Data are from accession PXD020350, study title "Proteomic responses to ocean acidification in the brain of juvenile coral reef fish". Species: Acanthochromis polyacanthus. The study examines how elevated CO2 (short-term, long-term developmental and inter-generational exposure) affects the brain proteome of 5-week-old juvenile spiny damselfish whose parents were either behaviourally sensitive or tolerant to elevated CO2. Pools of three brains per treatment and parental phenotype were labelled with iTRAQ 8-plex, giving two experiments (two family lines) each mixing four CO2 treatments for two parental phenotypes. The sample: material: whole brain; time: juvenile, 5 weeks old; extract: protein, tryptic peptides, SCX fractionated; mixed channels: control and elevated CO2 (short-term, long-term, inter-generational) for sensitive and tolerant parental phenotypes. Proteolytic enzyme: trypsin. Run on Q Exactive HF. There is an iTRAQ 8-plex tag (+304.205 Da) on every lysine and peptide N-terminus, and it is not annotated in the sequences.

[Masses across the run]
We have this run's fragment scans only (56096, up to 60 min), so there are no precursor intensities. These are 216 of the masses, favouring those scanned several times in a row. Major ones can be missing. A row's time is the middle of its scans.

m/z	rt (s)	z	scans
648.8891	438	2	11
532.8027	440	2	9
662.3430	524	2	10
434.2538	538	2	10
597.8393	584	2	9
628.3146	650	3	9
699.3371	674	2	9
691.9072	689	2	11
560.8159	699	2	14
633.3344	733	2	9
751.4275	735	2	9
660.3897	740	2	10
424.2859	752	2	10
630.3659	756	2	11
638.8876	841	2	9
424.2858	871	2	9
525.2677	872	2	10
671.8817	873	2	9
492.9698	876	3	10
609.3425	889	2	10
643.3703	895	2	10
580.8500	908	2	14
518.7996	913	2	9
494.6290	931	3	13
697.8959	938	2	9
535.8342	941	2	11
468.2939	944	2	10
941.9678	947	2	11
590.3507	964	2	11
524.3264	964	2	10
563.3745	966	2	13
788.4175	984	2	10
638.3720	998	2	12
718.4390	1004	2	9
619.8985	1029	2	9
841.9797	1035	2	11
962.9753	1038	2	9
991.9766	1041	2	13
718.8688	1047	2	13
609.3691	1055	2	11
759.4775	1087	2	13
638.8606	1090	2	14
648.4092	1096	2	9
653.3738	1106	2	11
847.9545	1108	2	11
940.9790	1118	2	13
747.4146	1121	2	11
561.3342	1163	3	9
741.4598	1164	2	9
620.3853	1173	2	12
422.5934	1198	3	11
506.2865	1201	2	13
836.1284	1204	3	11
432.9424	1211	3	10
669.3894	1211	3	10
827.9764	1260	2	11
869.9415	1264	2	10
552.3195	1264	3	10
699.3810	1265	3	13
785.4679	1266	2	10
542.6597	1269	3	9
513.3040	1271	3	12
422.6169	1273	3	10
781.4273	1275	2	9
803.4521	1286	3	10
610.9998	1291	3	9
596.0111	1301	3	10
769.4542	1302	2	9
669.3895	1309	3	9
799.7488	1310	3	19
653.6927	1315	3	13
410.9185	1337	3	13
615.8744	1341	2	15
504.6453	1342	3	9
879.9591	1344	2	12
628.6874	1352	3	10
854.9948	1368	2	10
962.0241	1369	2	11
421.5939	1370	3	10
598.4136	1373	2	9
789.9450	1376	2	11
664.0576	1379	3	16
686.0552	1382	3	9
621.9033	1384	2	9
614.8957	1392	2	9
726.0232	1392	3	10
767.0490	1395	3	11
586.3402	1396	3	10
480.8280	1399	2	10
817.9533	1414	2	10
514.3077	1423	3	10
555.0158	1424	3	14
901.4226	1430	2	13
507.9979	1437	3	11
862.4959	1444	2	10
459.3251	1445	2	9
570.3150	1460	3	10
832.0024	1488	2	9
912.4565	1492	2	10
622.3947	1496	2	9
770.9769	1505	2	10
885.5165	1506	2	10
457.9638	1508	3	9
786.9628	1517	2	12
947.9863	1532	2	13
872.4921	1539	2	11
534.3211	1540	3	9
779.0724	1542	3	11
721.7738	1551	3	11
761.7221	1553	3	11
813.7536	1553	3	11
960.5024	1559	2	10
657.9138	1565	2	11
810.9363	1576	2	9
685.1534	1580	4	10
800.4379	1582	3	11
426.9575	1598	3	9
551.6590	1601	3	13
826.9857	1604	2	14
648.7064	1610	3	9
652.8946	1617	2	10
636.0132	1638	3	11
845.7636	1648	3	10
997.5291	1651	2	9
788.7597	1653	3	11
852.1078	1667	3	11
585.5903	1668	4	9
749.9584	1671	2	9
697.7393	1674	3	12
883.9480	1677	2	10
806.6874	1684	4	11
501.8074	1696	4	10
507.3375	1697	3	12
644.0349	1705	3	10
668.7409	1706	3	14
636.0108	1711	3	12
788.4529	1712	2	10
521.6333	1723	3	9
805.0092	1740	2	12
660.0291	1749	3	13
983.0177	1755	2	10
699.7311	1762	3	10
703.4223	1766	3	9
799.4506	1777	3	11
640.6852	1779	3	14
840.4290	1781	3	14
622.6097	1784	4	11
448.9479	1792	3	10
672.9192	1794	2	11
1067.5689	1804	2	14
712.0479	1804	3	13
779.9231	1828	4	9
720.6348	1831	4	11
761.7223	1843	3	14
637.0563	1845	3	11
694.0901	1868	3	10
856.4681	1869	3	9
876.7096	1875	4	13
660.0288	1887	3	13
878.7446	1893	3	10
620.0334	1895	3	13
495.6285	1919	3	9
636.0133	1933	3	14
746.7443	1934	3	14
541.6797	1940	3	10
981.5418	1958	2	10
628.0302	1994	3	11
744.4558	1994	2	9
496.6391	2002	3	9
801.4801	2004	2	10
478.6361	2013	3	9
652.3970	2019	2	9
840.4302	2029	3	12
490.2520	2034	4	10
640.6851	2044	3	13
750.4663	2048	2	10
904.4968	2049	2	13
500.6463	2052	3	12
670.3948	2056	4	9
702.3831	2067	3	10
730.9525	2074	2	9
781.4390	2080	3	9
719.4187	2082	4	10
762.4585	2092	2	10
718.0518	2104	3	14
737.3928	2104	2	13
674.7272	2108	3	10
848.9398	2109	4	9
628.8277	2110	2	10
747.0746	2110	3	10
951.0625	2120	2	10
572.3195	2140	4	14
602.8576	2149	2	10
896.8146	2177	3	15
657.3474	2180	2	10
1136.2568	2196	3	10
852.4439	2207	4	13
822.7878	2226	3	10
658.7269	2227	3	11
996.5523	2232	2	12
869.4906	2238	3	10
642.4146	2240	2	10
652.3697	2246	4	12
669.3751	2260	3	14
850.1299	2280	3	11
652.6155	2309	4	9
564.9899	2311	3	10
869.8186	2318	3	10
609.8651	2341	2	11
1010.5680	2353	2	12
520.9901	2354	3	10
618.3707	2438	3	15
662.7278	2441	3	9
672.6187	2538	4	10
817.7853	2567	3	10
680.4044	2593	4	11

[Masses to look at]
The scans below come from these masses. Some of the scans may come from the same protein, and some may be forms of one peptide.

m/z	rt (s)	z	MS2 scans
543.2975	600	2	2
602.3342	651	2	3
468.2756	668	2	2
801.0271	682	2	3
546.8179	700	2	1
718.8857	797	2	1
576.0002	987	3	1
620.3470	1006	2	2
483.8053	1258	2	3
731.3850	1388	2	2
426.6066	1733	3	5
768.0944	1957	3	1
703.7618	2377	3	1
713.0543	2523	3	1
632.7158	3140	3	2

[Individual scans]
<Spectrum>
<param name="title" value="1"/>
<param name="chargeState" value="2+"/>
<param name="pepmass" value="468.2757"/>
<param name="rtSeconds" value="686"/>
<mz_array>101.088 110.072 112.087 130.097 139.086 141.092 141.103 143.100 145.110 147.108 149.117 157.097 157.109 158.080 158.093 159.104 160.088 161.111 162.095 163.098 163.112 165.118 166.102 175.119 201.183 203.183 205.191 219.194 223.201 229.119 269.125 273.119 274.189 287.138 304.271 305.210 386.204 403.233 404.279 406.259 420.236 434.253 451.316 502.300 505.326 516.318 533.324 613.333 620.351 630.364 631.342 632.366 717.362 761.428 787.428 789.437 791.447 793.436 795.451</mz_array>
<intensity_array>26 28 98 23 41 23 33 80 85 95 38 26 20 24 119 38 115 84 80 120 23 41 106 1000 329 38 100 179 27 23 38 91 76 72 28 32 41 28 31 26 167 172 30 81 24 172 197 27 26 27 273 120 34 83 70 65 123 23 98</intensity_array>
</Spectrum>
Possible sequences: no peptide assigned

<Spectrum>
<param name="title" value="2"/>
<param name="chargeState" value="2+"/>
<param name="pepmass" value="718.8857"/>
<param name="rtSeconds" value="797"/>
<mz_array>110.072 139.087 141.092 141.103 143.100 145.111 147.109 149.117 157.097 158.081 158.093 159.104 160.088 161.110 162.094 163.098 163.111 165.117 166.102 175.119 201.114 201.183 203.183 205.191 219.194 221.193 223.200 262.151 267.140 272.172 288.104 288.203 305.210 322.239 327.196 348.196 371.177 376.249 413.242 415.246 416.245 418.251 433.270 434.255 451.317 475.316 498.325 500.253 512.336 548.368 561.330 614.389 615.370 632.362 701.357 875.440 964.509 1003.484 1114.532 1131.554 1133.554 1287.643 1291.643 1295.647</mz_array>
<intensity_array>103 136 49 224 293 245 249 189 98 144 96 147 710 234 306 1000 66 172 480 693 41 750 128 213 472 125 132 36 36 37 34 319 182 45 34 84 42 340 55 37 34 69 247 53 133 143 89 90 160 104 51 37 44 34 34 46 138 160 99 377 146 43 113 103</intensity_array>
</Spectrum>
Possible sequences:
#1 QQAQQMELR at M+1 (prob. 75%)
#2 QQAAARMNSR (prob. 5%)
Different peptides fit this precursor.
Peak assignments under the best match: y(1)-NH3 (158.093), y(1) (175.119), y(2) (288.203), tag ion (305.210), b(1) (433.270), b(2) (561.330), b(3) (632.362), y(7) (875.440)

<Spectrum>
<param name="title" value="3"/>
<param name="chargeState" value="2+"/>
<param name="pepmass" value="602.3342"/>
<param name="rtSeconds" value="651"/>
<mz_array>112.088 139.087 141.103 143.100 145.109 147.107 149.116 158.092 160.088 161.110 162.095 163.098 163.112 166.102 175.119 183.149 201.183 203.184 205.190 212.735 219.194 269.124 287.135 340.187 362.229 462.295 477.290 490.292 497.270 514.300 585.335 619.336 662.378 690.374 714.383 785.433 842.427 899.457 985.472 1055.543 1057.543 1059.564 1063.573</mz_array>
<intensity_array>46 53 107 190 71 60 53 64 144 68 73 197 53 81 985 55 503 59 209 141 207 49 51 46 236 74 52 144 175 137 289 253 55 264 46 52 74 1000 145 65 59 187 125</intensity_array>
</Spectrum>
Possible sequences:
#1 GQEAPLER (prob. 99%)
Peak assignments: immonium R-NH3 (112.088), y(1)-NH3 (158.092), y(1) (175.119), y(2)-NH3 (287.135), internal-PLE (340.187), b(1) (362.229), a(2) (462.295), b(2) (490.292), y(4)-NH3 (497.270), y(4) (514.300), y(5) (585.335), b(3) (619.336), a(4) (662.378), b(4) (690.374), y(6) (714.383), y(7) (842.427)

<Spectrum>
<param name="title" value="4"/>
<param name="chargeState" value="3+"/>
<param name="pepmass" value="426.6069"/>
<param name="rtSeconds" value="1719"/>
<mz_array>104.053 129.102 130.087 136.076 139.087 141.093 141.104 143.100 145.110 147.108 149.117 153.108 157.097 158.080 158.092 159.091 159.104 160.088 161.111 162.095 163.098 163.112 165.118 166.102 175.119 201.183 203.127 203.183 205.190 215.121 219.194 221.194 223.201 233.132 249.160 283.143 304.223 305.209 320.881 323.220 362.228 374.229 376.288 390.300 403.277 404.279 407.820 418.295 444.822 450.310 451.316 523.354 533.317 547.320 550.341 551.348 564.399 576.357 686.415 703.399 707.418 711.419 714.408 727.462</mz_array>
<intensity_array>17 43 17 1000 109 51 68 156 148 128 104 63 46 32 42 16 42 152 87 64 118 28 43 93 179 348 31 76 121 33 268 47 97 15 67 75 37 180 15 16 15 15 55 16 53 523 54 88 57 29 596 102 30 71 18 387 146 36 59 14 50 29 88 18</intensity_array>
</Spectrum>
Possible sequences: unknown

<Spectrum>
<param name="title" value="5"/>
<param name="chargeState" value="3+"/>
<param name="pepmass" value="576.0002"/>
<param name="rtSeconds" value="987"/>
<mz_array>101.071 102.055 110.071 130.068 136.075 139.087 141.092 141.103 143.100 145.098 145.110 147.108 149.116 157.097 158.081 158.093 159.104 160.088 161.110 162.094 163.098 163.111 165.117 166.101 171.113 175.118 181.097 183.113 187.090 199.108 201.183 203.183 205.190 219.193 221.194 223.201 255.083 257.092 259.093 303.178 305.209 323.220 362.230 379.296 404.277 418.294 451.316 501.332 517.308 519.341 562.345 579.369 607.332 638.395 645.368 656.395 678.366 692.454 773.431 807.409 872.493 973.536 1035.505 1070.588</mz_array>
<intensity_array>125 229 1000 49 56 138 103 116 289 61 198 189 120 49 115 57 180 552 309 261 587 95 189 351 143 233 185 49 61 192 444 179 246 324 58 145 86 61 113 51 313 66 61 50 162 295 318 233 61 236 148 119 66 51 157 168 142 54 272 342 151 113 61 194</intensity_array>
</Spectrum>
Possible sequences:
#1 ITHPTVQQTLAGR (prob. 99%)
Peak assignments: immonium Q (101.071), immonium H (110.071), y(1)-NH3 (158.093), y(1) (175.118), y(3) (303.178), b(1) (418.294), b(2)-H2O (501.332), y(5) (517.308), b(2) (519.341), b(3)-H2O (638.395), y(6) (645.368), b(3) (656.395), y(7) (773.431), y(8) (872.493), y(9) (973.536), y(10) (1070.588)
Probable second peptide in the scan: GSGTAEVELQK/3 at m/z 576.33, with y(1) (451.316), b(4) (607.332), b(5) (678.366), y(3) (692.454), b(6) (807.409)

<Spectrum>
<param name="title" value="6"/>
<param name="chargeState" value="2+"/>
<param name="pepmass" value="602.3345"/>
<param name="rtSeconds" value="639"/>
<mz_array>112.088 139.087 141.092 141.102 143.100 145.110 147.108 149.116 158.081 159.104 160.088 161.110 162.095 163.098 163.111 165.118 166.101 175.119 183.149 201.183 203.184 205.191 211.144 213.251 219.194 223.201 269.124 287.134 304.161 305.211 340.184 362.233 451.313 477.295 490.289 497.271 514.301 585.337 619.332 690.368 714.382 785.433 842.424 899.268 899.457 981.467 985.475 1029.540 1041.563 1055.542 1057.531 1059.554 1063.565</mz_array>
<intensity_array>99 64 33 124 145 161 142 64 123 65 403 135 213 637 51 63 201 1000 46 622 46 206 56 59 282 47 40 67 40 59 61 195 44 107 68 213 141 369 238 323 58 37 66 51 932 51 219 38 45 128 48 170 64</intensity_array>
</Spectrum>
The same precursor as scan 3 and at about the same time. Recurring here: scan 3's b(2), b(3), b(4), y(1), y(4), y(5), y(6) and y(7).
Possible sequences:
#1 GQEAPLER (prob. 99%)
Peak assignments: immonium R-NH3 (112.088), y(1) (175.119), y(2)-NH3 (287.134), y(2) (304.161), tag ion (305.211), internal-PLE (340.184), b(1) (362.233), b(2) (490.289), y(4)-NH3 (497.271), y(4) (514.301), y(5) (585.337), b(3) (619.332), b(4) (690.368), y(6) (714.382), y(7) (842.424), b(7) (1029.540)

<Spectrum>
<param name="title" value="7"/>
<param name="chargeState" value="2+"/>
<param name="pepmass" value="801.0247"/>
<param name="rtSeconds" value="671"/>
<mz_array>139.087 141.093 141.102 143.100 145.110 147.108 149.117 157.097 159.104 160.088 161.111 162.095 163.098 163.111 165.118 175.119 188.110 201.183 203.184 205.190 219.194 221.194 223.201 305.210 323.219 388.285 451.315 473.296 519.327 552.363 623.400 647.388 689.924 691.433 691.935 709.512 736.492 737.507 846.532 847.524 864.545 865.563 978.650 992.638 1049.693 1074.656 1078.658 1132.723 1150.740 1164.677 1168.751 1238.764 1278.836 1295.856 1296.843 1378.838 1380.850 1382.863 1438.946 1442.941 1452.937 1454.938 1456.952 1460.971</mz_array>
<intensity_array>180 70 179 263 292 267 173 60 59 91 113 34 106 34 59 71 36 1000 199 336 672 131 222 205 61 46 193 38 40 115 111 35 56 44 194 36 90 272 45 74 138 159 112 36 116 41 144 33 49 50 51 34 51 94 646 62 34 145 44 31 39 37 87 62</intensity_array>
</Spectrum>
Possible sequences: no confident match

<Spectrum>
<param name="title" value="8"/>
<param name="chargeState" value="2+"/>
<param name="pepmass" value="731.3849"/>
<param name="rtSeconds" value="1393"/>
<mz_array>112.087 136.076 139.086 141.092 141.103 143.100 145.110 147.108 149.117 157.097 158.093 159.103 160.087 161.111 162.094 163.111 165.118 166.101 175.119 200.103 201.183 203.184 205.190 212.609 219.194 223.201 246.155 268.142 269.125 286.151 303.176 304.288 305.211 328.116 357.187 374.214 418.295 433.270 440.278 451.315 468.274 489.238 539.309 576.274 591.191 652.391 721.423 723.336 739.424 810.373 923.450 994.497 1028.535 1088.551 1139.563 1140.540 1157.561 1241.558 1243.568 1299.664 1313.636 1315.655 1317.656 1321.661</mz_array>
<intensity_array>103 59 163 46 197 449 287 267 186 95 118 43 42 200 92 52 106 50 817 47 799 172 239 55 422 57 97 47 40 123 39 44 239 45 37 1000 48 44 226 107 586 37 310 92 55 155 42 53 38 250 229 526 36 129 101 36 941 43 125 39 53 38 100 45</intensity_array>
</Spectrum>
Possible sequences:
#1 YALSFSDAQR (prob. 99%)
Peak assignments: immonium R-NH3 (112.087), immonium Y (136.076), y(1)-NH3 (158.093), y(1) (175.119), internal-AQ (200.103), y(2)-NH3 (286.151), y(2) (303.176), tag ion (305.211), y(3)-NH3 (357.187), y(3) (374.214), a(1) (440.278), b(1) (468.274), y(4) (489.238), b(2) (539.309), y(5) (576.274), b(3) (652.391), b(4)-H2O (721.423), y(6) (723.336), b(4) (739.424), y(7) (810.373), y(8) (923.450), y(9) (994.497), b(7) (1088.551)

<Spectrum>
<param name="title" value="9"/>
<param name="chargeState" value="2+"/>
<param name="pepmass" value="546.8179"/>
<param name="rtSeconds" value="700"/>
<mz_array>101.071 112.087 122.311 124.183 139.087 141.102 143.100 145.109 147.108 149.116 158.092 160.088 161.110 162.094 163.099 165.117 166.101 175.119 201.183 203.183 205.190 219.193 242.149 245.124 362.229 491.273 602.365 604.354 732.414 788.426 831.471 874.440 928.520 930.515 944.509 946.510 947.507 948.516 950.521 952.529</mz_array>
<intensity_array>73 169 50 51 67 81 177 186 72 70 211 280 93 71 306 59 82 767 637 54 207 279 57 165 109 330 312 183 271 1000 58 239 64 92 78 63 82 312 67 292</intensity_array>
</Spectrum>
Possible sequences:
#1 GEIQVSR (prob. 65%)
Peak assignments: immonium Q (101.071), immonium R-NH3 (112.087), y(1)-NH3 (158.092), y(1) (175.119), y(2)-NH3 (245.124), b(1) (362.229), b(2) (491.273), y(5) (602.365), b(3) (604.354), b(4) (732.414), b(5) (831.471)

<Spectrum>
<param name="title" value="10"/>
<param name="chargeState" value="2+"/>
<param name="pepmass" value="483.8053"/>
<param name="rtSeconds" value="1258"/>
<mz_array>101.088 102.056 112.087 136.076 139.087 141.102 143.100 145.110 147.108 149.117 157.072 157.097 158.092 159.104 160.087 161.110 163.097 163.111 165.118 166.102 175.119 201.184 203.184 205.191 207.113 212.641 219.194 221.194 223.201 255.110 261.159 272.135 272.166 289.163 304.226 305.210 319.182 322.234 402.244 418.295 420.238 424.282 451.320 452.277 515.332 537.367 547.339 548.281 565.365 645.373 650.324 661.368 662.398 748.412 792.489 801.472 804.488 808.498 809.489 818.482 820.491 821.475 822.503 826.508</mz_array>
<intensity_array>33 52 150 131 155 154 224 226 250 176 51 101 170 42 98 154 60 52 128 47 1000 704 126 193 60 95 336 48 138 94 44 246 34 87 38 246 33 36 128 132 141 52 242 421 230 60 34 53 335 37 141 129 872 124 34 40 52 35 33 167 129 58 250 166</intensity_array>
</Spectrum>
Possible sequences: no peptide assigned

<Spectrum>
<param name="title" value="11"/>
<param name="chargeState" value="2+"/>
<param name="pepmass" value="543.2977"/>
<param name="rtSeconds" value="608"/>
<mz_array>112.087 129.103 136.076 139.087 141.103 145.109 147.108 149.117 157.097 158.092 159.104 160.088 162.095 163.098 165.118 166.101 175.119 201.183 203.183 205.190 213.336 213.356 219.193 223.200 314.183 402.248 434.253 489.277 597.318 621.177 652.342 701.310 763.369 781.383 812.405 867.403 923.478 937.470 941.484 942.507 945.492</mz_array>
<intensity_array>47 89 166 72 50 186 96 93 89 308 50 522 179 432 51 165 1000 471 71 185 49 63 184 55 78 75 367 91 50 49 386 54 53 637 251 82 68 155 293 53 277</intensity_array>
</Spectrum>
Possible sequences:
#1 EYSAGVR (prob. 99%)
Peak assignments: immonium R-NH3 (112.087), immonium Y (136.076), y(1)-NH3 (158.092), y(1) (175.119), y(3)-NH3 (314.183), y(4) (402.248), b(1) (434.253), y(5) (489.277), b(2) (597.318), y(6) (652.342), b(5) (812.405)

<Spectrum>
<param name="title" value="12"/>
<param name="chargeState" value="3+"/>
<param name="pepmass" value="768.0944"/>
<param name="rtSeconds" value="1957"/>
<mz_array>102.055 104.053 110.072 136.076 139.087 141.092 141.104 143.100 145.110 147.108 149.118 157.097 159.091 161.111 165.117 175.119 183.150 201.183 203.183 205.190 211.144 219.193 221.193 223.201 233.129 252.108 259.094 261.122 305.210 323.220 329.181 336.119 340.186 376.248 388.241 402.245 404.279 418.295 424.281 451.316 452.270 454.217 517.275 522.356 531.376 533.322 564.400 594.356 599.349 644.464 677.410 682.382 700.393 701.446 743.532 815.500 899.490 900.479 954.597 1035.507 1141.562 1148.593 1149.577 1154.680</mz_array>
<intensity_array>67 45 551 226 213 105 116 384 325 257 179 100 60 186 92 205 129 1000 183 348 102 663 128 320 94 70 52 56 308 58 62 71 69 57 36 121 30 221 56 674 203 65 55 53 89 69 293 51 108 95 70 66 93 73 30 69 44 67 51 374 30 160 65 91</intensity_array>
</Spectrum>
Possible sequences:
#1 FFTYGDLPLENHLK (prob. 99%)
Peak assignments: immonium E (102.055), immonium H (110.072), immonium Y (136.076), tag ion (305.210), internal-YGD (336.119), internal-PLE (340.186), a(1) (424.281), y(1) (451.316), y(2) (564.400), b(2) (599.349), b(3)-H2O (682.382), b(3) (700.393), y(4) (815.500), b(6) (1035.507), b(7) (1148.593), y(7) (1154.680)

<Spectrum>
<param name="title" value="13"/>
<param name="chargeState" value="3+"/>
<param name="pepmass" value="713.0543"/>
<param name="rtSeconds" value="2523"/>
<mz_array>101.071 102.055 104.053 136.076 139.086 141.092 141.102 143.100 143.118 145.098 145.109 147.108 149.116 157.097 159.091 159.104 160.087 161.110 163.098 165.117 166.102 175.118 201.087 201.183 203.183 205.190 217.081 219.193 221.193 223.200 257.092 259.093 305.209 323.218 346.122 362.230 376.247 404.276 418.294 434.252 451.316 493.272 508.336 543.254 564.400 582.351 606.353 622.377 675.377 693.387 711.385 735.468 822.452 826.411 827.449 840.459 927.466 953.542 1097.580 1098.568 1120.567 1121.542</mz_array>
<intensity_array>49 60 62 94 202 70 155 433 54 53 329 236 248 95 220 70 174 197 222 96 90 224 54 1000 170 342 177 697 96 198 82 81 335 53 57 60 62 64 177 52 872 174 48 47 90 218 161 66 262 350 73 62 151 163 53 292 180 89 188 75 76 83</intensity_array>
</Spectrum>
Possible sequences:
#1 GMLSFLSGITDEMK (prob. 99%)
Peak assignments: immonium E (102.055), immonium M (104.053), tag ion (305.209), internal-TDE (346.122), b(1) (362.230), y(1) (451.316), b(2) (493.272), y(2) (582.351), b(3) (606.353), b(4)-H2O (675.377), b(4) (693.387), y(3) (711.385), b(5)-H2O (822.452), y(4) (826.411), b(5) (840.459), y(5) (927.466), b(6) (953.542), b(8) (1097.580)

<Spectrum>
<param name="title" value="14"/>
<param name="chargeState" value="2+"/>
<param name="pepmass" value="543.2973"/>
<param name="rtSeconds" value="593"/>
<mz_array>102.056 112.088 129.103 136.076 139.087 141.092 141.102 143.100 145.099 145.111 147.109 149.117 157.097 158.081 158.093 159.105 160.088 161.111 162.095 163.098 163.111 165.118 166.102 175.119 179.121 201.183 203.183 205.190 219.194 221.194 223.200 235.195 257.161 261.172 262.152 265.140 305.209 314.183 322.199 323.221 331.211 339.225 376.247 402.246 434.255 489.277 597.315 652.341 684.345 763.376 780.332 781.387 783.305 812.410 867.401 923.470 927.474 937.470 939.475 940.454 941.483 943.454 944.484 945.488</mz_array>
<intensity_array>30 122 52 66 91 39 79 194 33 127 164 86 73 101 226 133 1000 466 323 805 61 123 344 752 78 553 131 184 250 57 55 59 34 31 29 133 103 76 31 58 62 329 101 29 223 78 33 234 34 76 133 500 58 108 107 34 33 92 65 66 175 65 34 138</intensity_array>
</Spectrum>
The same precursor as scan 11 and at about the same time. The peaks in common include scan 11's b(1), b(2), b(5), y(1), y(4), y(5) and y(6).
Possible sequences:
#1 EYSAGVR (prob. 99%)
Peak assignments: immonium E (102.056), immonium R-NH3 (112.088), immonium Y (136.076), y(1)-NH3 (158.093), y(1) (175.119), y(2)-NH3 (257.161), y(3)-NH3 (314.183), y(3) (331.211), y(4) (402.246), b(1) (434.255), y(5) (489.277), b(2) (597.315), y(6) (652.341), b(3) (684.345), b(5) (812.410)

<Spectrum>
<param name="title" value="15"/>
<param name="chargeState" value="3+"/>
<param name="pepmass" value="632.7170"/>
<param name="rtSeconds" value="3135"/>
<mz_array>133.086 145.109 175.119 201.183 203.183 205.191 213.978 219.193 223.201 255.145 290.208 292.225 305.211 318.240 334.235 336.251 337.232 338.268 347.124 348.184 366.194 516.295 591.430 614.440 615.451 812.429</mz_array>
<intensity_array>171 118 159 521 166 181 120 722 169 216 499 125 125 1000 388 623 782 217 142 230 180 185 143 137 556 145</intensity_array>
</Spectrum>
Possible sequences: no confident match

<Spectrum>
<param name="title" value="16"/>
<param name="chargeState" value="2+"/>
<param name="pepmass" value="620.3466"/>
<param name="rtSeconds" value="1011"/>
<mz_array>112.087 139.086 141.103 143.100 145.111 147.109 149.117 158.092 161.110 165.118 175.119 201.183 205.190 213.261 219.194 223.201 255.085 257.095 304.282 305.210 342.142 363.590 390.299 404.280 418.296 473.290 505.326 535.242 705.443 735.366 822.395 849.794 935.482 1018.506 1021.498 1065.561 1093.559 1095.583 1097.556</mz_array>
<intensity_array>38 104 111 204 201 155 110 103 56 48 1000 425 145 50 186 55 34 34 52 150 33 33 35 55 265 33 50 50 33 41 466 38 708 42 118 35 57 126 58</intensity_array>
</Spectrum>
Possible sequences:
#1 LSLSSASDR (prob. 55%)
Peak assignments: immonium R-NH3 (112.087), y(1)-NH3 (158.092), y(1) (175.119), tag ion (305.210), a(1) (390.299), b(1) (418.296), b(2) (505.326), y(5) (535.242), b(4) (705.443), y(7) (735.366), y(8) (822.395), b(8) (1065.561)

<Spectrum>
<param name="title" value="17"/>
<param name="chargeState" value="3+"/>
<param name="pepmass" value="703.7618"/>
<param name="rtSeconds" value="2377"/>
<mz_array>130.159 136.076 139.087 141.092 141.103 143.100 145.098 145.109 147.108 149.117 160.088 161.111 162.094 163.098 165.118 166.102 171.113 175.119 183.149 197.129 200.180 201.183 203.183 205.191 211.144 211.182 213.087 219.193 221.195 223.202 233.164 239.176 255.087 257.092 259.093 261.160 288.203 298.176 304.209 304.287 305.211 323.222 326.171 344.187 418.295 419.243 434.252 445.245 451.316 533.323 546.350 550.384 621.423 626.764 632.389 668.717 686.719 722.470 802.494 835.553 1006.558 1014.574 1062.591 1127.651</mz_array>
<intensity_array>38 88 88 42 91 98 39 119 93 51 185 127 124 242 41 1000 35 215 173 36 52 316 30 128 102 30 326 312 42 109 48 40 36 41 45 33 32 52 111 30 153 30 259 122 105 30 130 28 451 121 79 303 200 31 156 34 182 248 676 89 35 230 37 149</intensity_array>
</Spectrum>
Possible sequences:
#1 EVVAVPDLFLTAVK (prob. 99%)
Peak assignments: tag ion (305.211), internal-PDL (326.171), b(1) (434.252), y(1) (451.316), b(2) (533.323), y(2) (550.384), y(3) (621.423), b(3) (632.389), y(4) (722.470), b(5) (802.494), y(5) (835.553), b(7) (1014.574), b(8) (1127.651)

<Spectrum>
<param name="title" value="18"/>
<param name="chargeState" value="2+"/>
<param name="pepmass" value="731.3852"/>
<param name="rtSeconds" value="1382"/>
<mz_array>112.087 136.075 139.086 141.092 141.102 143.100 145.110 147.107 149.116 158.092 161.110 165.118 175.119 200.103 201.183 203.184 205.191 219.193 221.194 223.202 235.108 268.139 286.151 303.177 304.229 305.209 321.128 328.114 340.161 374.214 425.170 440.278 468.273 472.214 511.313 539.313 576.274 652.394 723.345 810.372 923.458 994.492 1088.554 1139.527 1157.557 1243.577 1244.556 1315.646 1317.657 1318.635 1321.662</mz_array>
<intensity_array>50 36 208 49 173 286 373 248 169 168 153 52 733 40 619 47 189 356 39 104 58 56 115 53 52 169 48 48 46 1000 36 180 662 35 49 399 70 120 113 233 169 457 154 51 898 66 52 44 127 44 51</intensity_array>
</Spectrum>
The same precursor as scan 8 and at about the same time. Recurring here: scan 8's y(1), y(2), y(3), y(5), y(6), y(7), y(8) and y(9).
Possible sequences:
#1 YALSFSDAQR (prob. 99%)
Peak assignments: immonium R-NH3 (112.087), immonium Y (136.075), y(1)-NH3 (158.092), y(1) (175.119), internal-AQ (200.103), internal-SF (235.108), y(2)-NH3 (286.151), y(2) (303.177), tag ion (305.209), y(3) (374.214), a(1) (440.278), b(1) (468.273), y(4)-NH3 (472.214), a(2) (511.313), b(2) (539.313), y(5) (576.274), b(3) (652.394), y(6) (723.345), y(7) (810.372), y(8) (923.458), y(9) (994.492), b(7) (1088.554)

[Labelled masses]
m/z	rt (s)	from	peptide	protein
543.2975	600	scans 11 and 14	EYSAGVR	Neurocan core protein-like (A0A3Q1EG12)
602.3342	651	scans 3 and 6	GQEAPLER	Neurocan core protein-like (A0A3Q1EG12)
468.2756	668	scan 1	unknown	-
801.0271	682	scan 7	unknown	-
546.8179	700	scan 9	GEIQVSR (uncertain)	Neurocan core protein-like (A0A3Q1EG12), if the peptide is right
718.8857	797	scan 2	QQAQQMELR at M+1 (uncertain)	Presequence protease, mitochondrial (A0A3Q1EMH6), if the peptide is right
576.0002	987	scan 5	ITHPTVQQTLAGR	Neurocan core protein-like (A0A3Q1EG12)
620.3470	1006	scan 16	LSLSSASDR (uncertain)	Neurocan core protein-like (A0A3Q1EG12), if the peptide is right
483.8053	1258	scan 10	unknown	-
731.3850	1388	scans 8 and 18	YALSFSDAQR	Neurocan core protein-like (A0A3Q1EG12)
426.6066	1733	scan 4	unknown	-
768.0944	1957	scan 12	FFTYGDLPLENHLK	Presequence protease, mitochondrial (A0A3Q1EMH6)
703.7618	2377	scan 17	EVVAVPDLFLTAVK	Presequence protease, mitochondrial (A0A3Q1EMH6)
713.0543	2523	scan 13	GMLSFLSGITDEMK	Presequence protease, mitochondrial (A0A3Q1EMH6)
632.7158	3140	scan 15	unknown	-

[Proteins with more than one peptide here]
- Scans 3, 5, 6, 8, 11, 14 and 18: 4 peptides of Neurocan core protein-like (A0A3Q1EG12). These scans cover residues 36-48, 79-86, 166-175 and 227-233 of its 1212 residues. Scans 9 and 16 may belong here too.
- Scans 12, 13 and 17: 3 peptides of Presequence protease, mitochondrial (A0A3Q1EMH6). These scans cover residues 29-42, 241-254 and 929-942 of its 993 residues. Scan 2 may belong here too.